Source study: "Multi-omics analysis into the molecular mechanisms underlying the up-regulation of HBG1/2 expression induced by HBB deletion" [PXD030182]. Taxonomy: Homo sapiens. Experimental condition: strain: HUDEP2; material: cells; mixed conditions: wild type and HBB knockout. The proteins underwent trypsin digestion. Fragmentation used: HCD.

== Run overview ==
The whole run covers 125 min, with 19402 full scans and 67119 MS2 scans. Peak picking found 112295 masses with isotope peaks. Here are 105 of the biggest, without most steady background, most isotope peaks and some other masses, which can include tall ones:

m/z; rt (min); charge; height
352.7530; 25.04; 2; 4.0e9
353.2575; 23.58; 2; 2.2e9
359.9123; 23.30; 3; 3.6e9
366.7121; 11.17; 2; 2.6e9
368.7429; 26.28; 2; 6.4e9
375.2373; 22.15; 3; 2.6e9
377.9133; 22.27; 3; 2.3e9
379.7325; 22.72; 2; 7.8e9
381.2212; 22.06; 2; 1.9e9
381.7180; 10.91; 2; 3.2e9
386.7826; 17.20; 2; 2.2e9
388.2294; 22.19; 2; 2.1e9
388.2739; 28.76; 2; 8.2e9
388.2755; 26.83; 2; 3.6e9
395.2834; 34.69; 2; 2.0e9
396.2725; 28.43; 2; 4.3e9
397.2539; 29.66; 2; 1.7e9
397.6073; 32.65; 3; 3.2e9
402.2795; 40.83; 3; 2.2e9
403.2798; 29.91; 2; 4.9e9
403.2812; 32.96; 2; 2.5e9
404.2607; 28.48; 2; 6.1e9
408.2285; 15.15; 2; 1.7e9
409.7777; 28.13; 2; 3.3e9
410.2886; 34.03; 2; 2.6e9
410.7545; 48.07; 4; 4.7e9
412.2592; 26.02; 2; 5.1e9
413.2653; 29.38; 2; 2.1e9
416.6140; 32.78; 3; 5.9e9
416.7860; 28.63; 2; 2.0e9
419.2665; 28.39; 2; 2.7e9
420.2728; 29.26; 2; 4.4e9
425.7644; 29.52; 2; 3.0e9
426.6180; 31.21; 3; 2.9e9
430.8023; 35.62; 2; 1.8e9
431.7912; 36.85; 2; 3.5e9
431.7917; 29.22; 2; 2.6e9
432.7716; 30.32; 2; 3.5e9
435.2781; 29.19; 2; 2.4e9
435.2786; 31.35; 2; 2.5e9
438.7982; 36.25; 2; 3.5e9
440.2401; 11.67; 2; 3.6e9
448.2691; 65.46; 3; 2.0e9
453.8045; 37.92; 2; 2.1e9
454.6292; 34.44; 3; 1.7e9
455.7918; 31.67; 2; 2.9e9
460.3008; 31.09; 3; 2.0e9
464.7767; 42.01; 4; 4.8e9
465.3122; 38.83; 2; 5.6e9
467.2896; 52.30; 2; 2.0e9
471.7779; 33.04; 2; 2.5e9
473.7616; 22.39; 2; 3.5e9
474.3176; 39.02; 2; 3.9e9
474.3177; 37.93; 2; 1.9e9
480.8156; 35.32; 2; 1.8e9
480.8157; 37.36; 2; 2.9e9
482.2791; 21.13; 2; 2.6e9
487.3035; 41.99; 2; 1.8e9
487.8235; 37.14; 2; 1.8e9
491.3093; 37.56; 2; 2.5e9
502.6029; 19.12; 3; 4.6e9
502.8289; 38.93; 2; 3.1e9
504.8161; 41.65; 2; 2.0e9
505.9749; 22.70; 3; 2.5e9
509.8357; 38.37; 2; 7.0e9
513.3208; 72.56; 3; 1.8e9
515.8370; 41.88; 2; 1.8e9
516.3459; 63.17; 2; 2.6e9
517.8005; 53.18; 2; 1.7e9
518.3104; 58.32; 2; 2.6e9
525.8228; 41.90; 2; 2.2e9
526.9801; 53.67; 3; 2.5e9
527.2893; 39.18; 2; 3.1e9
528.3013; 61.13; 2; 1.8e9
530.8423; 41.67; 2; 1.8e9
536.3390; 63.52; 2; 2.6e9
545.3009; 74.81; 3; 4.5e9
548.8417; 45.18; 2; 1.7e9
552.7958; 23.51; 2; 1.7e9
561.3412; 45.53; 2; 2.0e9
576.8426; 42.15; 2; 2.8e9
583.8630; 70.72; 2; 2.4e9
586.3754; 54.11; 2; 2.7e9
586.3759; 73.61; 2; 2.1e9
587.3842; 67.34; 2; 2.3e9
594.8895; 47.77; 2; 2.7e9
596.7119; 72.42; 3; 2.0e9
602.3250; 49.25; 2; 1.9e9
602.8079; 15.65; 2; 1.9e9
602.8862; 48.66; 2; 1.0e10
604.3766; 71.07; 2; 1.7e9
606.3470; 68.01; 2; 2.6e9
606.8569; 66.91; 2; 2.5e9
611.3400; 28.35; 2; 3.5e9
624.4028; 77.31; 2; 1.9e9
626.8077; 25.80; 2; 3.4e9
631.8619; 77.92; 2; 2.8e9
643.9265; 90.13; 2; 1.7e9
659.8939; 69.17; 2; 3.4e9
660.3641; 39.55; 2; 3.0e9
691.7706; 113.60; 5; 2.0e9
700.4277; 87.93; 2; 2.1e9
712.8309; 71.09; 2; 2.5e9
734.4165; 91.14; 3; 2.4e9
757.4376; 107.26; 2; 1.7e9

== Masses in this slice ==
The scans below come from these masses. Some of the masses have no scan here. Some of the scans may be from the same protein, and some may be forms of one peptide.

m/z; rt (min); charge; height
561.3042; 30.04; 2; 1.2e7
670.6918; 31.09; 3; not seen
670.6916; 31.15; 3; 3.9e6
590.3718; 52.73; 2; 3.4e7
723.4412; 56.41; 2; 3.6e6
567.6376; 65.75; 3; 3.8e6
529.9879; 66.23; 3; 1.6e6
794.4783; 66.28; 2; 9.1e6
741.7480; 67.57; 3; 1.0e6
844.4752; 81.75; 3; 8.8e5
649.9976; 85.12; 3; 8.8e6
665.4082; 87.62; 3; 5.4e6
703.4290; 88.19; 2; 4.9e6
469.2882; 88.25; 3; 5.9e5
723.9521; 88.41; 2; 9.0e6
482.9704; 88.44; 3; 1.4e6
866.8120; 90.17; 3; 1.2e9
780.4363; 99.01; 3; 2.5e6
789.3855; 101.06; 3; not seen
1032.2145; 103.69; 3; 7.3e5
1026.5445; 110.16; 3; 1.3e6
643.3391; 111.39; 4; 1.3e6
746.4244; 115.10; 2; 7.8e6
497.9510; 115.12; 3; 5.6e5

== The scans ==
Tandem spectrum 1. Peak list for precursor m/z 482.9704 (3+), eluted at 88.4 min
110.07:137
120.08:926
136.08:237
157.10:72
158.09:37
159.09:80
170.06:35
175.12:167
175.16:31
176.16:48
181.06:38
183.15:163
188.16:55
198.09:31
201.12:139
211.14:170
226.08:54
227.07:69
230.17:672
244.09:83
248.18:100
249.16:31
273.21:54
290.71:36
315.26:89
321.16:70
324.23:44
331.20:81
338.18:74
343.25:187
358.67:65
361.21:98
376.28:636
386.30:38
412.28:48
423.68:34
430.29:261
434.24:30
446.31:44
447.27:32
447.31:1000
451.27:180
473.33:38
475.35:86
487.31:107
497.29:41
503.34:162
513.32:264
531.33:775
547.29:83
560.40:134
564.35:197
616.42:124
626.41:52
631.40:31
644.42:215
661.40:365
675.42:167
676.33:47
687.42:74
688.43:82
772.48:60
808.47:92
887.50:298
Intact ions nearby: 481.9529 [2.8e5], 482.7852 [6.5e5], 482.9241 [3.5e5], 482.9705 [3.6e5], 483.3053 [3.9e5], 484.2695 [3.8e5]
Proposed sequence: [TMT6plex]-LSTLQDIAK[TMT6plex]
Confidence: 0.99
Source protein: Nesprin-3 (SYNE3, Q6ZMZ3)
Ion assignments: 230.17 -> cleaved tag, 244.09 -> int(QD), 315.26 -> a1, 343.25 -> b1, 376.28 -> y1, 412.28 -> b2-18, 430.29 -> b2, 447.31 -> y2, 503.34 -> a3, 513.32 -> b3-18, 531.33 -> b3, 560.40 -> y3, 616.42 -> a4, 626.41 -> b4-18, 644.42 -> b4, 675.42 -> y4, 772.48 -> b5, 887.50 -> b6

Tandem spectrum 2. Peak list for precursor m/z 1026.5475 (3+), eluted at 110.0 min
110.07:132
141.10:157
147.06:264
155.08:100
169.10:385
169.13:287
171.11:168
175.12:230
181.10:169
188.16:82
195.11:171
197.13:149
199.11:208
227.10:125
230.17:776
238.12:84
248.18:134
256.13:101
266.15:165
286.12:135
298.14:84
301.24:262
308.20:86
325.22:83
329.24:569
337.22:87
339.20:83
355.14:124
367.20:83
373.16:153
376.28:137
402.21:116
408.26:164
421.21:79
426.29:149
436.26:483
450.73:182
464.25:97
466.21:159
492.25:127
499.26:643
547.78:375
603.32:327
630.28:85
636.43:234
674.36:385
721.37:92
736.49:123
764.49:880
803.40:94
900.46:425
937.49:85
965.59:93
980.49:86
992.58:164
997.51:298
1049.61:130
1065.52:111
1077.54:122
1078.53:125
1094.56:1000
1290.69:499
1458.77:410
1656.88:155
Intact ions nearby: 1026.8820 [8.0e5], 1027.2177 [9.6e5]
Proposed sequence: [+229.1629]-VPPLQPMGPTC[+71.0371]PTPAPVPPPEAPSPFR
Confidence: 0.90
Source protein: Proline-, glutamic acid- and leucine-rich protein 1 (PELP1, Q8IZL8)
Ion assignments: 141.10 -> int(PA-28), 155.08 -> int(GP), 169.10 -> int(PA), 169.13 -> int(PV-28), 171.11 -> int(PT-28), 175.12 -> y1, 181.10 -> int(PT-18), 195.11 -> int(PP), 197.13 -> int(PV), 199.11 -> int(PT), 227.10 -> int(PE), 230.17 -> cleaved tag, 238.12 -> int(GPT-18), 256.13 -> int(GPT), 266.15 -> int(PAP), 286.12 -> int(PMG), 298.14 -> int(PEA), 301.24 -> a1, 308.20 -> int(PPL), 329.24 -> b1, 339.20 -> int(PLQ), 355.14 -> int(PTC[+71.0371]-18), 367.20 -> int(PTPA), 373.16 -> int(PTC[+71.0371]), 402.21 -> y3-17, 421.21 -> int(PPPE), 426.29 -> b2, 436.26 -> int(PPLQ), 450.73 -> y8^2, 464.25 -> int(PTPAP), 492.25 -> int(PPPEA), 499.26 -> y9^2, 547.78 -> y10^2, 603.32 -> y5, 636.43 -> b4, 674.36 -> y6, 721.37 -> y14-17^2, 736.49 -> a5, 764.49 -> b5, 803.40 -> y7, 900.46 -> y8, 980.49 -> y9-17, 992.58 -> b7, 997.51 -> y9, 1049.61 -> b8, 1077.54 -> y10-17, 1078.53 -> y10-17 isotope, 1094.56 -> y10, 1290.69 -> y12, 1458.77 -> y14, 1656.88 -> y16

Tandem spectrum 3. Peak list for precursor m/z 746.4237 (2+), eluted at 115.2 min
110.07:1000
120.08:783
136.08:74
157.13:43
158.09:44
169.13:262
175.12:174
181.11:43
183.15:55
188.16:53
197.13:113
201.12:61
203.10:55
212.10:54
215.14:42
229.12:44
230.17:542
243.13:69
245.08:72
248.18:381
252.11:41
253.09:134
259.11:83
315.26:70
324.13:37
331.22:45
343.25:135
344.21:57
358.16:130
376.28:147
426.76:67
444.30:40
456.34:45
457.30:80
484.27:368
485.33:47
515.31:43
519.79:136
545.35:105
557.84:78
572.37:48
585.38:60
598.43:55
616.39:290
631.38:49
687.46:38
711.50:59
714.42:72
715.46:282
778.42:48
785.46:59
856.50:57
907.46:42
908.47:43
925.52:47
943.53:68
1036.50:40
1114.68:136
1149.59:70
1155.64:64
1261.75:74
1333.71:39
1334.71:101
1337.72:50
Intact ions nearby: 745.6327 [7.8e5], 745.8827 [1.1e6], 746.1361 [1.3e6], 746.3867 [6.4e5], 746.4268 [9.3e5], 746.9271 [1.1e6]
Proposed sequence: [TMT6plex]-LLEEAASLFNR
Confidence: 0.99
Source protein: Nesprin-3 (SYNE3, Q6ZMZ3)
Ion assignments: 120.08 -> Imm-F, 158.09 -> y1-17, 175.12 -> y1, 230.17 -> cleaved tag, 315.26 -> a1, 343.25 -> b1, 456.34 -> b2, 585.38 -> b3, 714.42 -> b4, 778.42 -> y7, 785.46 -> b5, 856.50 -> b6, 907.46 -> y8, 908.47 -> y8 isotope, 925.52 -> b7-18, 943.53 -> b7, 1036.50 -> y9, 1149.59 -> y10

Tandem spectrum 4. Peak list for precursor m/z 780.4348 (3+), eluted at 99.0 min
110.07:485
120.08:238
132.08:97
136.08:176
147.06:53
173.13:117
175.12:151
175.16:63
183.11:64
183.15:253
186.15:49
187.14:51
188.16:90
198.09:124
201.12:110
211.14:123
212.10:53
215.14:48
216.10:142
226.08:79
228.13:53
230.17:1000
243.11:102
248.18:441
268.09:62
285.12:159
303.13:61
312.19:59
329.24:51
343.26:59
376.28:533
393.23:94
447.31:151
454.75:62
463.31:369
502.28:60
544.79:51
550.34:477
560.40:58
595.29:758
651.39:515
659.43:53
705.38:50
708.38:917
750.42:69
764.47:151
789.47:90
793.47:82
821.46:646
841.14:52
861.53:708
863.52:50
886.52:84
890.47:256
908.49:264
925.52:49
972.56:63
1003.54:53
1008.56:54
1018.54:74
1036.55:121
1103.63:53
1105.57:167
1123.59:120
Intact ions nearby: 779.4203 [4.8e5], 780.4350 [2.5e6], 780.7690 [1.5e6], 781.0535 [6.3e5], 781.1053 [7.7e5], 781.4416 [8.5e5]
Proposed sequence: [TMT6plex]-YSDLLSQSLNQPLTSSK[TMT6plex]
Confidence: 0.99
Source protein: Helicase SRCAP (SRCAP, Q6ZRS2)
Ion assignments: 136.08 -> Imm-Y, 173.13 -> int(LS-28), 183.11 -> int(LS-18), 183.15 -> int(PL-28), 187.14 -> int(LT-28), 198.09 -> int(SQ-18), 201.12 -> int(LS), 211.14 -> int(PL), 215.14 -> int(LT), 216.10 -> int(SQ), 228.13 -> int(LN), 230.17 -> cleaved tag, 243.11 -> int(NQ), 285.12 -> int(SQS-18), 303.13 -> int(SQS), 312.19 -> int(PLT), 376.28 -> y1, 393.23 -> b1, 463.31 -> y2, 550.34 -> y3, 595.29 -> b3, 651.39 -> y4, 708.38 -> b4, 764.47 -> y5, 793.47 -> a5, 821.46 -> b5, 861.53 -> y6, 908.49 -> b6, 972.56 -> y7-17, 1008.56 -> a7, 1018.54 -> b7-18, 1036.55 -> b7, 1103.63 -> y8, 1105.57 -> b8-18, 1123.59 -> b8

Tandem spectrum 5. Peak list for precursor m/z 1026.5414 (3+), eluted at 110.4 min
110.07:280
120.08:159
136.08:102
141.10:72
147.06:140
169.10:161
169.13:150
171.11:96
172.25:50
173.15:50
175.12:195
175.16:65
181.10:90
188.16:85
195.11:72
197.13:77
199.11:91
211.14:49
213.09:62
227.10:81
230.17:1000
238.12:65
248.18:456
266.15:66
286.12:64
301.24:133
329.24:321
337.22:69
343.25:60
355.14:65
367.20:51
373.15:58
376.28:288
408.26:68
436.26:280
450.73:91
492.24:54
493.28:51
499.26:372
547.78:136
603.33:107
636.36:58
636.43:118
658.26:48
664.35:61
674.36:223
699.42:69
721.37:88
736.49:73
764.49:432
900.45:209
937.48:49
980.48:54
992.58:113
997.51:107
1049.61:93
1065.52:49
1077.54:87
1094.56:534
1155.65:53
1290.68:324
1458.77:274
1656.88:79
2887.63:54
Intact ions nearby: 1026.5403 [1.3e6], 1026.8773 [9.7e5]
The same precursor as scan 2 and at about the same time. Shared peaks include scan 2's y8^2, y9, y9^2, y10, y10^2, y12, y14 and y16.
Proposed sequence: [+229.1629]-VPPLQPMGPTC[+71.0371]PTPAPVPPPEAPSPFR
Confidence: 0.90
Source protein: Proline-, glutamic acid- and leucine-rich protein 1 (PELP1, Q8IZL8)
Ion assignments: 120.08 -> Imm-F, 141.10 -> int(PA-28), 169.10 -> int(PA), 169.13 -> int(PV-28), 171.11 -> int(PT-28), 175.12 -> y1, 181.10 -> int(PT-18), 195.11 -> int(PP), 197.13 -> int(PV), 199.11 -> int(PT), 211.14 -> int(PL), 227.10 -> int(PE), 230.17 -> cleaved tag, 266.15 -> int(PAP), 286.12 -> int(PMG), 301.24 -> a1, 329.24 -> b1, 355.14 -> int(PTC[+71.0371]-18), 367.20 -> int(PTPA), 373.15 -> int(PTC[+71.0371]), 436.26 -> int(PPLQ), 450.73 -> y8^2, 492.24 -> int(PPPEA), 499.26 -> y9^2, 547.78 -> y10^2, 603.33 -> y5, 636.43 -> b4, 664.35 -> int(PPLQPM), 674.36 -> y6, 721.37 -> y14-17^2, 736.49 -> a5, 764.49 -> b5, 900.45 -> y8, 980.48 -> y9-17, 992.58 -> b7, 997.51 -> y9, 1049.61 -> b8, 1077.54 -> y10-17, 1094.56 -> y10, 1290.68 -> y12, 1458.77 -> y14, 1656.88 -> y16

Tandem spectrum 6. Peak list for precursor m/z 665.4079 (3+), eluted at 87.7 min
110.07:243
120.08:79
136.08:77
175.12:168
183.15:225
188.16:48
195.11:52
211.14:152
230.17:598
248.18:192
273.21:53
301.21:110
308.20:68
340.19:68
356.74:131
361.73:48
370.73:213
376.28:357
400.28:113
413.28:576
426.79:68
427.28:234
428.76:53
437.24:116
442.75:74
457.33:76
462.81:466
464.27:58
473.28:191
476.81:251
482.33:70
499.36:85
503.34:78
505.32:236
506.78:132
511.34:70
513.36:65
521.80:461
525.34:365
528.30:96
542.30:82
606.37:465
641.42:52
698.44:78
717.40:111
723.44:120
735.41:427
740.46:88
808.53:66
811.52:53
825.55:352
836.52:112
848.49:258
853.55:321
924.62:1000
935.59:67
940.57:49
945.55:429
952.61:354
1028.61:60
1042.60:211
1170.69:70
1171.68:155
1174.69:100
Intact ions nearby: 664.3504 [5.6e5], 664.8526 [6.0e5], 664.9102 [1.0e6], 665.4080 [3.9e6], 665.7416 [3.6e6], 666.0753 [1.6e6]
Proposed sequence: [TMT6plex]-LRPGSLVPPLETEK[TMT6plex]
Confidence: 0.99
Source protein: Helicase SRCAP (SRCAP, Q6ZRS2)
Ion assignments: 183.15 -> int(PL-28), 195.11 -> int(PP), 211.14 -> int(PL), 230.17 -> cleaved tag, 308.20 -> int(PPL), 340.19 -> int(PLE), 361.73 -> b5-18^2, 370.73 -> b5^2, 376.28 -> y1, 427.28 -> b6^2, 437.24 -> int(PPLE), 464.27 -> y6-18^2, 473.28 -> y6^2, 476.81 -> b7^2, 482.33 -> b2-17, 499.36 -> b2, 505.32 -> y2, 521.80 -> y7^2, 525.34 -> b8^2, 606.37 -> y3, 717.40 -> y4-18, 723.44 -> b5-17, 735.41 -> y4, 740.46 -> b5, 825.55 -> a6, 836.52 -> b6-17, 848.49 -> y5, 853.55 -> b6, 924.62 -> a7, 935.59 -> b7-17, 945.55 -> y6, 952.61 -> b7, 1042.60 -> y7

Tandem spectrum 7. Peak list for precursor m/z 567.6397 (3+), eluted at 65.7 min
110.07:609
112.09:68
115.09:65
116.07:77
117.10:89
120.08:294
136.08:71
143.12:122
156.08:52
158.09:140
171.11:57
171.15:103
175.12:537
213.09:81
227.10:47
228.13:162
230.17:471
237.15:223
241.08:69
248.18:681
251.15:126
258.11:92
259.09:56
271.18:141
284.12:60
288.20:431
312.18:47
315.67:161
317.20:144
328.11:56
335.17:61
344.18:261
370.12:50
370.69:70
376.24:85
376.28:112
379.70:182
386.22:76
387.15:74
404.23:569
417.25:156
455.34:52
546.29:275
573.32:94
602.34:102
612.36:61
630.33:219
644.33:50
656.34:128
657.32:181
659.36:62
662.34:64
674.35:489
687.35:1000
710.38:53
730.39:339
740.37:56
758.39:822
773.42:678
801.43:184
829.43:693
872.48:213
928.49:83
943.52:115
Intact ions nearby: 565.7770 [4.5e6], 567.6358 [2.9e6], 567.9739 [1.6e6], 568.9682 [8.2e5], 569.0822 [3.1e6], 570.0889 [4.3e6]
Proposed sequence: [TMT6plex]-SSPEGAAVVQEELR
Confidence: 0.99
Source protein: Nesprin-3 (SYNE3, Q6ZMZ3)
Ion assignments: 112.09 -> Imm-R-17, 143.12 -> int(AV-28), 158.09 -> y1-17, 171.11 -> int(AV), 175.12 -> y1, 227.10 -> int(PE), 228.13 -> int(VQ), 230.17 -> cleaved tag, 241.08 -> int(EE-18), 258.11 -> int(QE), 259.09 -> int(EE), 271.18 -> y2-17, 284.12 -> int(PEG), 288.20 -> y2, 317.20 -> b1, 376.24 -> a2, 386.22 -> b2-18, 387.15 -> int(QEE), 404.23 -> b2, 417.25 -> y3, 546.29 -> y4, 602.34 -> a4, 630.33 -> b4, 656.34 -> y5-18, 657.32 -> y5-17, 659.36 -> a5, 674.35 -> y5, 687.35 -> b5, 730.39 -> a6, 740.37 -> b6-18, 758.39 -> b6, 773.42 -> y6, 801.43 -> a7, 829.43 -> b7, 872.48 -> y7, 928.49 -> b8, 943.52 -> y8

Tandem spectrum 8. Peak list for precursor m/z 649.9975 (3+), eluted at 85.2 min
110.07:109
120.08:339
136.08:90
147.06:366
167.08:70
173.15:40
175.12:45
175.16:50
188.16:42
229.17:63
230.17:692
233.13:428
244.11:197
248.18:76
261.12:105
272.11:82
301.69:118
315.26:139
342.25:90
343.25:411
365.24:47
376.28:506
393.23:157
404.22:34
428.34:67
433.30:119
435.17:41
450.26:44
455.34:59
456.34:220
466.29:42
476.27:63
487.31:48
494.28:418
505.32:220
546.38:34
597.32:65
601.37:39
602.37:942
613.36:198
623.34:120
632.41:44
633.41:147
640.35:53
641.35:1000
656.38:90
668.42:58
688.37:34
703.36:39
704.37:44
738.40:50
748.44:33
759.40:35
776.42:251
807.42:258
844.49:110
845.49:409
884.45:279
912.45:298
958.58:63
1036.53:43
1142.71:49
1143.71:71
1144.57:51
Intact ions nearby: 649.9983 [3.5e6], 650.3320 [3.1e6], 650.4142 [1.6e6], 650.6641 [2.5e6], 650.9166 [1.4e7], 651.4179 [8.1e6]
Proposed sequence: [+229.1629]-YTFPC[+71.0371]PYC[+71.0371]PEK[+229.1629]
Confidence: 0.90
Source protein: E3 ubiquitin-protein ligase RNF114 (RNF114, Q9Y508)
Ion assignments: 120.08 -> Imm-F, 136.08 -> Imm-Y, 230.17 -> cleaved tag, 233.13 -> int(PY-28), 244.11 -> int(PC[+71.0371]-28), 261.12 -> int(PY), 272.11 -> int(PC[+71.0371]), 301.69 -> y3^2, 365.24 -> a1, 376.28 -> y1, 393.23 -> b1, 435.17 -> int(C[+71.0371]PY), 466.29 -> a2, 476.27 -> b2-18, 487.31 -> y2-18, 494.28 -> b2, 505.32 -> y2, 602.37 -> y3, 613.36 -> a3, 623.34 -> b3-18, 641.35 -> b3, 738.40 -> b4, 759.40 -> y4-17, 776.42 -> y4, 884.45 -> a5, 912.45 -> b5, 1036.53 -> y6
Likely co-fragmented peptide: [TMT6plex]-LIPDSIGK[TMT6plex] (2+), giving 433.30 -> y2, 456.34 -> b2, 546.38 -> y3, 633.41 -> y4, 668.42 -> b4, 748.44 -> y5, 845.49 -> y6, 958.58 -> y7

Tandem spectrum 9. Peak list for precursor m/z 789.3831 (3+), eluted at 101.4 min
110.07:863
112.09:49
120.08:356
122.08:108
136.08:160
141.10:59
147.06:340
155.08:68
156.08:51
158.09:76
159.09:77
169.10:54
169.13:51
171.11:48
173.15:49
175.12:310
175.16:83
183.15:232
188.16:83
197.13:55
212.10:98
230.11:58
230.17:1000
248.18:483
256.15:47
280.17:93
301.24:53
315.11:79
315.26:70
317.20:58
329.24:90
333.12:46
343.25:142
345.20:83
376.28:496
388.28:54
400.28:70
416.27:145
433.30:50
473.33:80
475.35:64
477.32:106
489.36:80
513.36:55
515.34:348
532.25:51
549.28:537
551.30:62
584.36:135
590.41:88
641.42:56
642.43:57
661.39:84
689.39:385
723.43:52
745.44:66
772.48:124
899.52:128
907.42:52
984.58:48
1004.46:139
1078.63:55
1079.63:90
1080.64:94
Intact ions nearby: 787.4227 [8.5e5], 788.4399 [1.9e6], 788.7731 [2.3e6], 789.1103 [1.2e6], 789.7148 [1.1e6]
Proposed sequence: [+229.1629]-SVVC[+71.0371]PIC[+71.0371]ASMPWGDPNYR
Confidence: 0.90
Source protein: E3 ubiquitin-protein ligase RNF114 (RNF114, Q9Y508)
Ion assignments: 112.09 -> Imm-R-17, 136.08 -> Imm-Y, 158.09 -> y1-17, 159.09 -> Imm-W, 175.12 -> y1, 230.17 -> cleaved tag, 315.11 -> int(C[+71.0371]AS-18), 317.20 -> b1, 333.12 -> int(C[+71.0371]AS), 388.28 -> a2, 416.27 -> b2, 515.34 -> b3, 532.25 -> y4-17, 549.28 -> y4, 661.39 -> a4, 689.39 -> b4, 899.52 -> b6, 907.42 -> y7, 1004.46 -> y8

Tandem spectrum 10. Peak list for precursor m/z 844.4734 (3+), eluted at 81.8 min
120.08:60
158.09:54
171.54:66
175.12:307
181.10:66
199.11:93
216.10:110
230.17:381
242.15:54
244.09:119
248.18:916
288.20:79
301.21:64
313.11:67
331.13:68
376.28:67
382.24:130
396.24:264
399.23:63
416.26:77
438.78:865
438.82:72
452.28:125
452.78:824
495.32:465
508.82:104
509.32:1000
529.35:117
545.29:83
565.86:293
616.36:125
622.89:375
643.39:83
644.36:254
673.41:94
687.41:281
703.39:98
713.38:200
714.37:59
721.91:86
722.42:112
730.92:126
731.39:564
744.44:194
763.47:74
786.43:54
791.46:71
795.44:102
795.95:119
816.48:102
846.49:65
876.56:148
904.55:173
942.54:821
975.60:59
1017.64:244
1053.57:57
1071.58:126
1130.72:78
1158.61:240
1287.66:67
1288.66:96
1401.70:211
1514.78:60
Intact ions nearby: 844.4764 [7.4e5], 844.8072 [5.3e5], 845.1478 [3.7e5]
Proposed sequence: ETLATGHFMSVINILMQLRK[TMT6plex]
Confidence: 0.35
Source protein: Helicase SRCAP (SRCAP, Q6ZRS2), if the peptide is right
Ion assignments: 120.08 -> Imm-F, 230.17 -> cleaved tag, 376.28 -> y1, 452.78 -> y5^2, 509.32 -> y6^2, 565.86 -> y7^2, 622.89 -> y8^2, 763.47 -> y11-18^2, 904.55 -> y5, 1017.64 -> y6, 1130.72 -> y7, 1401.70 -> b13, 1514.78 -> b14

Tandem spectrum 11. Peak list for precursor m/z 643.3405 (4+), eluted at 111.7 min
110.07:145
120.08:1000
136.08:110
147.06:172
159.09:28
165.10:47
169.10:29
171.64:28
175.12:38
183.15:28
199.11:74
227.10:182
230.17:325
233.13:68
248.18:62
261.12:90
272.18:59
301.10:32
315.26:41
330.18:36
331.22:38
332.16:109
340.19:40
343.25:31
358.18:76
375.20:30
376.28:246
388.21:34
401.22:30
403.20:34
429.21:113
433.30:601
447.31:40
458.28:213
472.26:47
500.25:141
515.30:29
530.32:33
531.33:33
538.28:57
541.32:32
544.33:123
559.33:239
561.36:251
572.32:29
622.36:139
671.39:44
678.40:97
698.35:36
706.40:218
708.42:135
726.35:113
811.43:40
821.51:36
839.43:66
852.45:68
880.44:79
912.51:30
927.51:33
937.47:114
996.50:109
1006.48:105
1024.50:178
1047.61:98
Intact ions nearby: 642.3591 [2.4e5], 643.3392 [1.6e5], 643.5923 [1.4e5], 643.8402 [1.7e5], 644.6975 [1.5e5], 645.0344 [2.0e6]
Proposed sequence: [+229.1629]-LDTFC[+71.0371]GSPPYAAPELFQGK[+229.1629]
Confidence: 0.90
Source protein: MAP/microtubule affinity-regulating kinase 3 (MARK3, P27448) (or a close relative)
Ion assignments: 120.08 -> Imm-F, 136.08 -> Imm-Y, 169.10 -> int(AP), 199.11 -> int(PE-28), 227.10 -> int(PE), 230.17 -> cleaved tag, 233.13 -> int(PY-28), 261.12 -> int(PY), 315.26 -> a1, 332.16 -> int(PYA), 340.19 -> int(PEL), 343.25 -> b1, 358.18 -> int(PPY), 376.28 -> y1, 403.20 -> int(PYAA), 429.21 -> int(PPYA), 433.30 -> y2, 458.28 -> b2, 500.25 -> int(PPYAA), 515.30 -> y7-18^2, 531.33 -> a3, 541.32 -> b3-18, 544.33 -> y3-17, 559.33 -> b3, 561.36 -> y3, 678.40 -> a4, 706.40 -> b4, 708.42 -> y4, 821.51 -> y5, 852.45 -> a5, 880.44 -> b5, 937.47 -> b6, 996.50 -> a7, 1006.48 -> b7-18, 1024.50 -> b7, 1047.61 -> y7

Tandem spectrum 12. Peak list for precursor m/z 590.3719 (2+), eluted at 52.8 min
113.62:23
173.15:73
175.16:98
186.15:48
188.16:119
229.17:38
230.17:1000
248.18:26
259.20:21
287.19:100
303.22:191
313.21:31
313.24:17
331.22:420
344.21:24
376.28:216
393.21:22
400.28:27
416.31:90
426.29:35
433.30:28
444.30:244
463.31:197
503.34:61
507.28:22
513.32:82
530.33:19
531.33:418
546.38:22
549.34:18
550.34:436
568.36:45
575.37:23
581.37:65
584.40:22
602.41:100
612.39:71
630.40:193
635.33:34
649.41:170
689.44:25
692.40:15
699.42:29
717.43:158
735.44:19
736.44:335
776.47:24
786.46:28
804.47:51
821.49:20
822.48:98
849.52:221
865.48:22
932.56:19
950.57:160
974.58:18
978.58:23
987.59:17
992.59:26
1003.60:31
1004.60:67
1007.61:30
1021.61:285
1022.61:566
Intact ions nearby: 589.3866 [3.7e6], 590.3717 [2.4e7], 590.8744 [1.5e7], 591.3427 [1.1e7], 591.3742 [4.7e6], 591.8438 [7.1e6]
Proposed sequence: [TMT6plex]-TLSVSSK[TMT6plex]
Confidence: 0.99
Source protein: Proline-, glutamic acid- and leucine-rich protein 1 (PELP1, Q8IZL8)
Ion assignments: 230.17 -> cleaved tag, 303.22 -> a1, 331.22 -> b1, 376.28 -> y1, 416.31 -> a2, 426.29 -> b2-18, 444.30 -> b2, 463.31 -> y2, 503.34 -> a3, 513.32 -> b3-18, 531.33 -> b3, 550.34 -> y3, 581.37 -> prec-18^2, 602.41 -> a4, 612.39 -> b4-18, 630.40 -> b4, 649.41 -> y4, 689.44 -> a5, 699.42 -> b5-18, 717.43 -> b5, 736.44 -> y5, 776.47 -> a6, 786.46 -> b6-18, 804.47 -> b6, 849.52 -> y6

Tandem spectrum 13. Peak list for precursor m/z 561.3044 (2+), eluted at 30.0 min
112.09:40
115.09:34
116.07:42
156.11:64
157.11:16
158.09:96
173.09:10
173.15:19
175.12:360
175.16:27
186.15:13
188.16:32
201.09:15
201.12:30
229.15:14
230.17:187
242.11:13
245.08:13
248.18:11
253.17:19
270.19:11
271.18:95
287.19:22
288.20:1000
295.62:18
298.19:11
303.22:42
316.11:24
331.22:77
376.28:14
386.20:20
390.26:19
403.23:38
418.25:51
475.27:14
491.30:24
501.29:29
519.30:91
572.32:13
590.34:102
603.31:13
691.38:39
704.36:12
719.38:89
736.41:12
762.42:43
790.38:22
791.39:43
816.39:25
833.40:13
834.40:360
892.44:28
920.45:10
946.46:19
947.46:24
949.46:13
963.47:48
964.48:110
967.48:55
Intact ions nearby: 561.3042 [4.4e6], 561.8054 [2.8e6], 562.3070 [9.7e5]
Proposed sequence: [TMT6plex]-TSTAEDLR
Confidence: 0.99
Source protein: Nesprin-3 (SYNE3, Q6ZMZ3)
Ion assignments: 112.09 -> Imm-R-17, 157.11 -> y1-18, 158.09 -> y1-17, 173.09 -> int(TA), 175.12 -> y1, 201.09 -> int(AE), 230.17 -> cleaved tag, 245.08 -> int(ED), 270.19 -> y2-18, 271.18 -> y2-17, 288.20 -> y2, 303.22 -> a1, 316.11 -> int(AED), 331.22 -> b1, 386.20 -> y3-17, 390.26 -> a2, 403.23 -> y3, 418.25 -> b2, 491.30 -> a3, 501.29 -> b3-18, 519.30 -> b3, 572.32 -> b4-18, 590.34 -> b4, 603.31 -> y5, 691.38 -> a5, 704.36 -> y6, 719.38 -> b5, 791.39 -> y7, 816.39 -> b6-18, 834.40 -> b6

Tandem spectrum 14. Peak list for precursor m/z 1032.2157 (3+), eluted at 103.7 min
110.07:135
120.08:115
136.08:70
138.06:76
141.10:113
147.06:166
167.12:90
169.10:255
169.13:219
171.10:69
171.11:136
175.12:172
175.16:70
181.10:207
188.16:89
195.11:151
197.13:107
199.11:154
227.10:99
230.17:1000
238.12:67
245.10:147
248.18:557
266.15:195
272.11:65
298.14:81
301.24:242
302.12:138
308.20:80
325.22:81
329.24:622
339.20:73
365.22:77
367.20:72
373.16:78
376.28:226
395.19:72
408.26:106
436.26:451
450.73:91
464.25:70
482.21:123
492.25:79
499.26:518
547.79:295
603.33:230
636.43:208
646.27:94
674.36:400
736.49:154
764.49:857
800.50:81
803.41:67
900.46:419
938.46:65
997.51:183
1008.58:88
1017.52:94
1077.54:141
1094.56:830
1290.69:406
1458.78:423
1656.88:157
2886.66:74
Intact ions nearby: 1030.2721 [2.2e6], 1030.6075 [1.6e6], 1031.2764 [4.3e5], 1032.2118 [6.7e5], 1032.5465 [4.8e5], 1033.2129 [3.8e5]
Proposed sequence: [+229.1629]-VPPLQPM[+15.9949]GPTC[+71.0371]PTPAPVPPPEAPSPFR as its M+1 isotope
Confidence: 0.90
Source protein: Proline-, glutamic acid- and leucine-rich protein 1 (PELP1, Q8IZL8)
Ion assignments: 120.08 -> Imm-F, 141.10 -> int(PA-28), 167.12 -> int(PP-28), 169.10 -> int(PA), 169.13 -> int(PV-28), 171.11 -> int(PT-28), 175.12 -> y1, 181.10 -> int(PT-18), 195.11 -> int(PP), 197.13 -> int(PV), 199.11 -> int(PT), 227.10 -> int(PE), 230.17 -> cleaved tag, 245.10 -> int(PM[+15.9949]), 266.15 -> int(PAP), 272.11 -> int(C[+71.0371]P), 298.14 -> int(PEA), 301.24 -> a1, 302.12 -> int(PM[+15.9949]G), 308.20 -> int(PPL), 329.24 -> b1, 339.20 -> int(PLQ), 365.22 -> int(PAPV), 367.20 -> int(PTPA), 373.16 -> int(QPM[+15.9949]), 395.19 -> int(PPEA), 436.26 -> int(PPLQ), 450.73 -> y8^2, 464.25 -> int(PTPAP), 492.25 -> int(PPPEA), 499.26 -> y9^2, 547.79 -> y10^2, 603.33 -> y5, 636.43 -> b4, 674.36 -> y6, 736.49 -> a5, 764.49 -> b5, 803.41 -> y7, 900.46 -> y8, 997.51 -> y9, 1008.58 -> b7, 1077.54 -> y10-17, 1094.56 -> y10, 1290.69 -> y12, 1458.78 -> y14, 1656.88 -> y16

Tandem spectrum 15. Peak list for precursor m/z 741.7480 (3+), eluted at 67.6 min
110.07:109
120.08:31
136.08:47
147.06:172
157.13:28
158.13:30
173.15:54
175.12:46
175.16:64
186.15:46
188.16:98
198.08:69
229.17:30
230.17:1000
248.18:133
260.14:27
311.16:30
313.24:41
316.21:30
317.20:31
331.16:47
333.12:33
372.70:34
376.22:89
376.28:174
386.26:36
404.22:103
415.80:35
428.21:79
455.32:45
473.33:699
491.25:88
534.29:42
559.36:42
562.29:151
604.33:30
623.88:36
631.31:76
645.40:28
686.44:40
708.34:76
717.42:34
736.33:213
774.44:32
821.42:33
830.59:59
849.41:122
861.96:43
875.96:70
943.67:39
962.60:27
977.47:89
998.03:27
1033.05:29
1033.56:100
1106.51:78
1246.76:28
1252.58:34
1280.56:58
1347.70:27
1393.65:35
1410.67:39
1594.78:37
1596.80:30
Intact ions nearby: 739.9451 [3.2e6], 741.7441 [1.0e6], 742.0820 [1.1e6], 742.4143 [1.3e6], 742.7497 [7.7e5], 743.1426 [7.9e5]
Proposed sequence: [+229.1629]-C[+71.0371]SAC[+71.0371]LQEC[+71.0371]LK[+229.1629]PK[+229.1629]
Confidence: 0.90
Source protein: E3 ubiquitin-protein ligase RNF114 (RNF114, Q9Y508)
Ion assignments: 230.17 -> cleaved tag, 333.12 -> int(SAC[+71.0371]), 376.22 -> a1, 376.28 -> y1, 404.22 -> b1, 415.80 -> y3^2, 455.32 -> y2-18, 473.33 -> y2, 491.25 -> b2, 534.29 -> a3, 559.36 -> y5^2, 562.29 -> b3, 623.88 -> y6^2, 645.40 -> int(C[+71.0371]LK[+229.1629]), 708.34 -> a4, 736.33 -> b4, 774.44 -> int(EC[+71.0371]LK[+229.1629]), 821.42 -> a5, 830.59 -> y3, 849.41 -> b5, 875.96 -> b10^2, 943.67 -> y4, 977.47 -> b6, 1106.51 -> b7, 1246.76 -> y6, 1252.58 -> a8, 1280.56 -> b8, 1393.65 -> b9

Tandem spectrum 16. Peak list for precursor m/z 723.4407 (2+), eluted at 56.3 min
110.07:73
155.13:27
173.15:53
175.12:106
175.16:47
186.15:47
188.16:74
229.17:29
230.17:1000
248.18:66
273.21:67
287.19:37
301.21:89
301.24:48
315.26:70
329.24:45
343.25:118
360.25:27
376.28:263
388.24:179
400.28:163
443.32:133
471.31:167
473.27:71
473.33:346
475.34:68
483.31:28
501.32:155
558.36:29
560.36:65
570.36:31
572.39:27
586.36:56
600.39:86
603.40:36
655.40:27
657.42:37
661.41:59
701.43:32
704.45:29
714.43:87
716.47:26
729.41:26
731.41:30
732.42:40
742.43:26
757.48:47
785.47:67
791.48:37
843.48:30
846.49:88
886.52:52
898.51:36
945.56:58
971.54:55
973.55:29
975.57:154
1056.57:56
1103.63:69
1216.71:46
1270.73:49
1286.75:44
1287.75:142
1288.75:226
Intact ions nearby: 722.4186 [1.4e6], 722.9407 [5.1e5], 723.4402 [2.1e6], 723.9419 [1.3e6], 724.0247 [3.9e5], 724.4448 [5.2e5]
Proposed sequence: [TMT6plex]-LGAPSSTQVK[TMT6plex]
Confidence: 0.99
Source protein: Thioredoxin domain-containing protein 11 (TXNDC11, Q6PKC3)
Ion assignments: 230.17 -> cleaved tag, 315.26 -> a1, 343.25 -> b1, 376.28 -> y1, 400.28 -> b2, 443.32 -> a3, 471.31 -> b3, 475.34 -> y2, 603.40 -> y3, 655.40 -> b5, 704.45 -> y4, 714.43 -> prec-18^2, 742.43 -> b6, 791.48 -> y5, 843.48 -> b7, 971.54 -> b8, 975.57 -> y7, 1103.63 -> y9

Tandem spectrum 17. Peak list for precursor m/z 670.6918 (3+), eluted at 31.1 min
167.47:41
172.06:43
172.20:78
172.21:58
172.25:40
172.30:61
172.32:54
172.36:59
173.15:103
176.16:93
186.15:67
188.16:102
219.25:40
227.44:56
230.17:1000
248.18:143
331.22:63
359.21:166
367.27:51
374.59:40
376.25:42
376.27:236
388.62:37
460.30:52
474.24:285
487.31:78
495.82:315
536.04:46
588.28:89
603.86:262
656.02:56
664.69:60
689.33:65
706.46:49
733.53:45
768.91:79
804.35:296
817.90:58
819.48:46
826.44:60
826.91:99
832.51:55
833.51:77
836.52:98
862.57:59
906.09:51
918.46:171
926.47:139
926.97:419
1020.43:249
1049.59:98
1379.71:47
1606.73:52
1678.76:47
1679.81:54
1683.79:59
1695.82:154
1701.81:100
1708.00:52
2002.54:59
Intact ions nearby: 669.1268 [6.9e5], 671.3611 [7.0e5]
Proposed sequence: [TMT6plex]-EDNTDTDQEK[TMT6plex]K[TMT6plex]
Confidence: 0.99
Source protein: Kinesin-like protein KIF21A (KIF21A, Q7Z4S6)
Ion assignments: 230.17 -> cleaved tag, 331.22 -> a1, 359.21 -> b1, 367.27 -> y2^2, 376.27 -> y1, 474.24 -> b2, 487.31 -> y4-17^2, 495.82 -> y4^2, 588.28 -> b3, 603.86 -> y6^2, 664.69 -> prec-18^3, 689.33 -> b4, 733.53 -> y2, 768.91 -> y9^2, 804.35 -> b5, 817.90 -> b10^2, 826.44 -> y10^2, 862.57 -> y3, 1020.43 -> b7

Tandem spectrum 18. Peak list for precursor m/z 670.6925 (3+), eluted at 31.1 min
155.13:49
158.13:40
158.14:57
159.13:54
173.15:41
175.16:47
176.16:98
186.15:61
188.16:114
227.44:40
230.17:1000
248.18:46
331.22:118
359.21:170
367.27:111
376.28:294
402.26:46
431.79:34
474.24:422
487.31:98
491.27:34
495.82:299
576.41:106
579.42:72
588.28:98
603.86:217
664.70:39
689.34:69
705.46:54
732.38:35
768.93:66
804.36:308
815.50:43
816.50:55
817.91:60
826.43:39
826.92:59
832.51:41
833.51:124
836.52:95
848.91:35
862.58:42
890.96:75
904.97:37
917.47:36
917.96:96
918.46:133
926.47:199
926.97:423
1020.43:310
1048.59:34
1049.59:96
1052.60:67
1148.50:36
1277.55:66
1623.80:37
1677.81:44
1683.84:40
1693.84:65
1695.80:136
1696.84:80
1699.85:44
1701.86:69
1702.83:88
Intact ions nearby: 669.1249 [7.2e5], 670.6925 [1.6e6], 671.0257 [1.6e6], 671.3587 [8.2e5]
The same precursor as scan 17 and at about the same time. Shared peaks include that scan's b10^2, y1, y2^2, y3, y4^2, y6^2, y9^2 and y10^2.
Proposed sequence: [TMT6plex]-EDNTDTDQEK[TMT6plex]K[TMT6plex]
Confidence: 0.99
Source protein: Kinesin-like protein KIF21A (KIF21A, Q7Z4S6)
Ion assignments: 230.17 -> cleaved tag, 331.22 -> a1, 359.21 -> b1, 367.27 -> y2^2, 376.28 -> y1, 431.79 -> y3^2, 474.24 -> b2, 487.31 -> y4-17^2, 495.82 -> y4^2, 588.28 -> b3, 603.86 -> y6^2, 664.70 -> prec-18^3, 689.34 -> b4, 768.93 -> y9^2, 804.36 -> b5, 817.91 -> b10^2, 826.43 -> y10^2, 862.58 -> y3, 1020.43 -> b7, 1148.50 -> b8, 1277.55 -> b9

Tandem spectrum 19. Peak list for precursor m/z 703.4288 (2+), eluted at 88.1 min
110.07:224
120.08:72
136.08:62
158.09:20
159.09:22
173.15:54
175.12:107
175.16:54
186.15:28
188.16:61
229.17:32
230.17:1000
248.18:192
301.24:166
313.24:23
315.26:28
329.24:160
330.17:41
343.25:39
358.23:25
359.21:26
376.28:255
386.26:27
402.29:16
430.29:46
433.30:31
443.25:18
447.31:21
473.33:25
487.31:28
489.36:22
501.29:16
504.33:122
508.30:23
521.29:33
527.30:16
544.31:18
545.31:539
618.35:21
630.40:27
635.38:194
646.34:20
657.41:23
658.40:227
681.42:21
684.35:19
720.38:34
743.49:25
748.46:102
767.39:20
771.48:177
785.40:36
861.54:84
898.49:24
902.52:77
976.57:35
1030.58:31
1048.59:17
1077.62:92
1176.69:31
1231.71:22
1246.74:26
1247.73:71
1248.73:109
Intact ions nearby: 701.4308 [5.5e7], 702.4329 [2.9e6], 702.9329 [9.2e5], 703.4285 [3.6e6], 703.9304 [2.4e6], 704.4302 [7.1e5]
Proposed sequence: [TMT6plex]-VTDIIMQK[TMT6plex]
Confidence: 0.99
Source protein: Kinesin-like protein KIF21A (KIF21A, Q7Z4S6)
Ion assignments: 230.17 -> cleaved tag, 301.24 -> a1, 329.24 -> b1, 330.17 -> int(TDI), 376.28 -> y1, 402.29 -> a2, 430.29 -> b2, 443.25 -> int(TDII), 487.31 -> y2-17, 504.33 -> y2, 527.30 -> b3-18, 545.31 -> b3, 618.35 -> y3-17, 630.40 -> a4, 635.38 -> y3, 658.40 -> b4, 743.49 -> a5, 748.46 -> y4, 771.48 -> b5, 861.54 -> y5, 902.52 -> b6, 976.57 -> y6, 1030.58 -> b7, 1077.62 -> y7

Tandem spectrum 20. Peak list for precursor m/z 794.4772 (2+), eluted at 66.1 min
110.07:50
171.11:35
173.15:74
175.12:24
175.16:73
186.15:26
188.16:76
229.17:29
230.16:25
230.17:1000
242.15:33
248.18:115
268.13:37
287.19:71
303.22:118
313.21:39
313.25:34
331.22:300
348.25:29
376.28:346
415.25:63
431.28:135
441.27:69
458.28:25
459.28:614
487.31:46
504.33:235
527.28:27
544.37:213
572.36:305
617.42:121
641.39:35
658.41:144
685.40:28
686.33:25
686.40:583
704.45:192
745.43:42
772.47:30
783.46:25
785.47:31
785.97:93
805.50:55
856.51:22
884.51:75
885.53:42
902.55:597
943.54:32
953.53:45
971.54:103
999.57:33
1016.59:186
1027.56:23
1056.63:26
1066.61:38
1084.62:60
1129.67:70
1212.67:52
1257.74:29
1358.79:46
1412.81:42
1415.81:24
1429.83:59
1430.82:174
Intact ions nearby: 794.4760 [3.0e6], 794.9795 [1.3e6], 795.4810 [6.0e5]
Proposed sequence: [TMT6plex]-TQLNPTSLQK[TMT6plex]
Confidence: 0.99
Source protein: MAP/microtubule affinity-regulating kinase 3 (MARK3, P27448) (or a close relative)
Ion assignments: 230.17 -> cleaved tag, 242.15 -> int(QL), 303.22 -> a1, 331.22 -> b1, 376.28 -> y1, 431.28 -> a2, 441.27 -> b2-18, 459.28 -> b2, 487.31 -> y2-17, 504.33 -> y2, 527.28 -> int(PTSLQ), 544.37 -> a3, 572.36 -> b3, 617.42 -> y3, 658.41 -> a4, 686.40 -> b4, 704.45 -> y4, 783.46 -> b5, 785.47 -> prec-18^2, 785.97 -> prec-17^2, 805.50 -> y5, 856.51 -> a6, 884.51 -> b6, 885.53 -> y6-17, 902.55 -> y6, 943.54 -> a7, 953.53 -> b7-18, 971.54 -> b7, 999.57 -> y7-17, 1016.59 -> y7, 1056.63 -> a8, 1066.61 -> b8-18, 1084.62 -> b8, 1129.67 -> y8, 1212.67 -> b9, 1257.74 -> y9

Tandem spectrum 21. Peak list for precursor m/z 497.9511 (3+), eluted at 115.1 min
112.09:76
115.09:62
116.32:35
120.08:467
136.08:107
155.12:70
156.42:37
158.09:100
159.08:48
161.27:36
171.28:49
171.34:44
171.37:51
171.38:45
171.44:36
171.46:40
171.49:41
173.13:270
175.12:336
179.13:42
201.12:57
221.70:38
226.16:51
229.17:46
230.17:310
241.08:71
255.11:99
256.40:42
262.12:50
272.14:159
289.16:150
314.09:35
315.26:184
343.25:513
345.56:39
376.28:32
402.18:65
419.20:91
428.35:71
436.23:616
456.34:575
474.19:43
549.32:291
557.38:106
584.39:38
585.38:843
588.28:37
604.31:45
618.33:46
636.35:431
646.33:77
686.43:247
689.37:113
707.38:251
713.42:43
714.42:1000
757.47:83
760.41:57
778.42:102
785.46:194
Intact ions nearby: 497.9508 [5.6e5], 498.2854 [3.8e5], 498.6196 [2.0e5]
The same neutral mass as scan 3, at another charge and at about the same time. Shared peaks include scan 3's b1, b2, b3, b4, b5, y1 and y7.
Proposed sequence: [TMT6plex]-LLEEAASLFNR
Confidence: 0.99
Source protein: Nesprin-3 (SYNE3, Q6ZMZ3)
Ion assignments: 112.09 -> Imm-R-17, 120.08 -> Imm-F, 158.09 -> y1-17, 159.08 -> int(AS), 173.13 -> int(SL-28), 175.12 -> y1, 201.12 -> int(SL), 230.17 -> cleaved tag, 262.12 -> int(FN), 272.14 -> y2-17, 289.16 -> y2, 315.26 -> a1, 343.25 -> b1, 419.20 -> y3-17, 428.35 -> a2, 436.23 -> y3, 456.34 -> b2, 549.32 -> y4, 557.38 -> a3, 585.38 -> b3, 636.35 -> y5, 686.43 -> a4, 689.37 -> y6-18, 707.38 -> y6, 714.42 -> b4, 757.47 -> a5, 760.41 -> y7-18, 778.42 -> y7, 785.46 -> b5

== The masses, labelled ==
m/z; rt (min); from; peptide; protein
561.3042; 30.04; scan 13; [TMT6plex]-TSTAEDLR; SYNE3
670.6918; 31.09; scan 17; [TMT6plex]-EDNTDTDQEK[TMT6plex]K[TMT6plex]; KIF21A
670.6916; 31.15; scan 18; [TMT6plex]-EDNTDTDQEK[TMT6plex]K[TMT6plex]; KIF21A
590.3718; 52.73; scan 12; [TMT6plex]-TLSVSSK[TMT6plex]; PELP1
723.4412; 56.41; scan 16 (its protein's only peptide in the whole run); [TMT6plex]-LGAPSSTQVK[TMT6plex]; TXNDC11 (rests on one peptide)
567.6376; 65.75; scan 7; [TMT6plex]-SSPEGAAVVQEELR; SYNE3
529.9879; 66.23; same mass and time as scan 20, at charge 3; [TMT6plex]-TQLNPTSLQK[TMT6plex]; MARK3 (or a close relative)
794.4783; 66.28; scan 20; [TMT6plex]-TQLNPTSLQK[TMT6plex]; MARK3 (or a close relative)
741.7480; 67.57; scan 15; [+229.1629]-C[+71.0371]SAC[+71.0371]LQEC[+71.0371]LK[+229.1629]PK[+229.1629]; RNF114
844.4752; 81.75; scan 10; ETLATGHFMSVINILMQLRK[TMT6plex] (only a guess); SRCAP, if the peptide is right
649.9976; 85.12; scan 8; [+229.1629]-YTFPC[+71.0371]PYC[+71.0371]PEK[+229.1629]; RNF114
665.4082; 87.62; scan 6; [TMT6plex]-LRPGSLVPPLETEK[TMT6plex]; SRCAP
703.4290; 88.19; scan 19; [TMT6plex]-VTDIIMQK[TMT6plex]; KIF21A
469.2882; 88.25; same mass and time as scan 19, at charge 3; [TMT6plex]-VTDIIMQK[TMT6plex]; KIF21A
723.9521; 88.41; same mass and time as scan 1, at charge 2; [TMT6plex]-LSTLQDIAK[TMT6plex]; SYNE3
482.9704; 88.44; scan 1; [TMT6plex]-LSTLQDIAK[TMT6plex]; SYNE3
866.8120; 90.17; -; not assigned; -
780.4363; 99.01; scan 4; [TMT6plex]-YSDLLSQSLNQPLTSSK[TMT6plex]; SRCAP
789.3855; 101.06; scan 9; [+229.1629]-SVVC[+71.0371]PIC[+71.0371]ASMPWGDPNYR; RNF114
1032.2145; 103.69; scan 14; [+229.1629]-VPPLQPM[+15.9949]GPTC[+71.0371]PTPAPVPPPEAPSPFR as its M+1 isotope; PELP1
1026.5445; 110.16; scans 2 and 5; [+229.1629]-VPPLQPMGPTC[+71.0371]PTPAPVPPPEAPSPFR; PELP1
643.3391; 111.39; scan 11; [+229.1629]-LDTFC[+71.0371]GSPPYAAPELFQGK[+229.1629]; MARK3 (or a close relative)
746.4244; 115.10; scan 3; [TMT6plex]-LLEEAASLFNR; SYNE3
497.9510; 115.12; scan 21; [TMT6plex]-LLEEAASLFNR; SYNE3

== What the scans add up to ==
- Scans 1, 3, 7, 13 and 21: 4 peptides of Nesprin-3 (SYNE3, Q6ZMZ3). These scans cover residues 173-183, 259-267, 718-731 and 832-839 of its 975 residues.
- Scans 2, 5, 12 and 14: 2 peptides of Proline-, glutamic acid- and leucine-rich protein 1 (PELP1, Q8IZL8). These scans cover residues 348-354 and 635-661 of its 1130 residues.
- Scans 4 and 6: 2 peptides of Helicase SRCAP (SRCAP, Q6ZRS2). These scans cover residues 243-259 and 3122-3135 of its 3230 residues. Scan 10 may belong here too.
- Scans 8, 9 and 15: 3 peptides of E3 ubiquitin-protein ligase RNF114 (RNF114, Q9Y508). These scans cover residues 49-60, 139-149 and 170-187 of its 228 residues.
- Scans 11 and 20: 2 peptides of MAP/microtubule affinity-regulating kinase 3 (MARK3, P27448). These scans cover residues 90-99 and 209-227 of its 753 residues. Each could also come from a close relative.
- Scans 17, 18 and 19: 2 peptides of Kinesin-like protein KIF21A (KIF21A, Q7Z4S6). These scans cover residues 576-586 and 930-937 of its 1674 residues.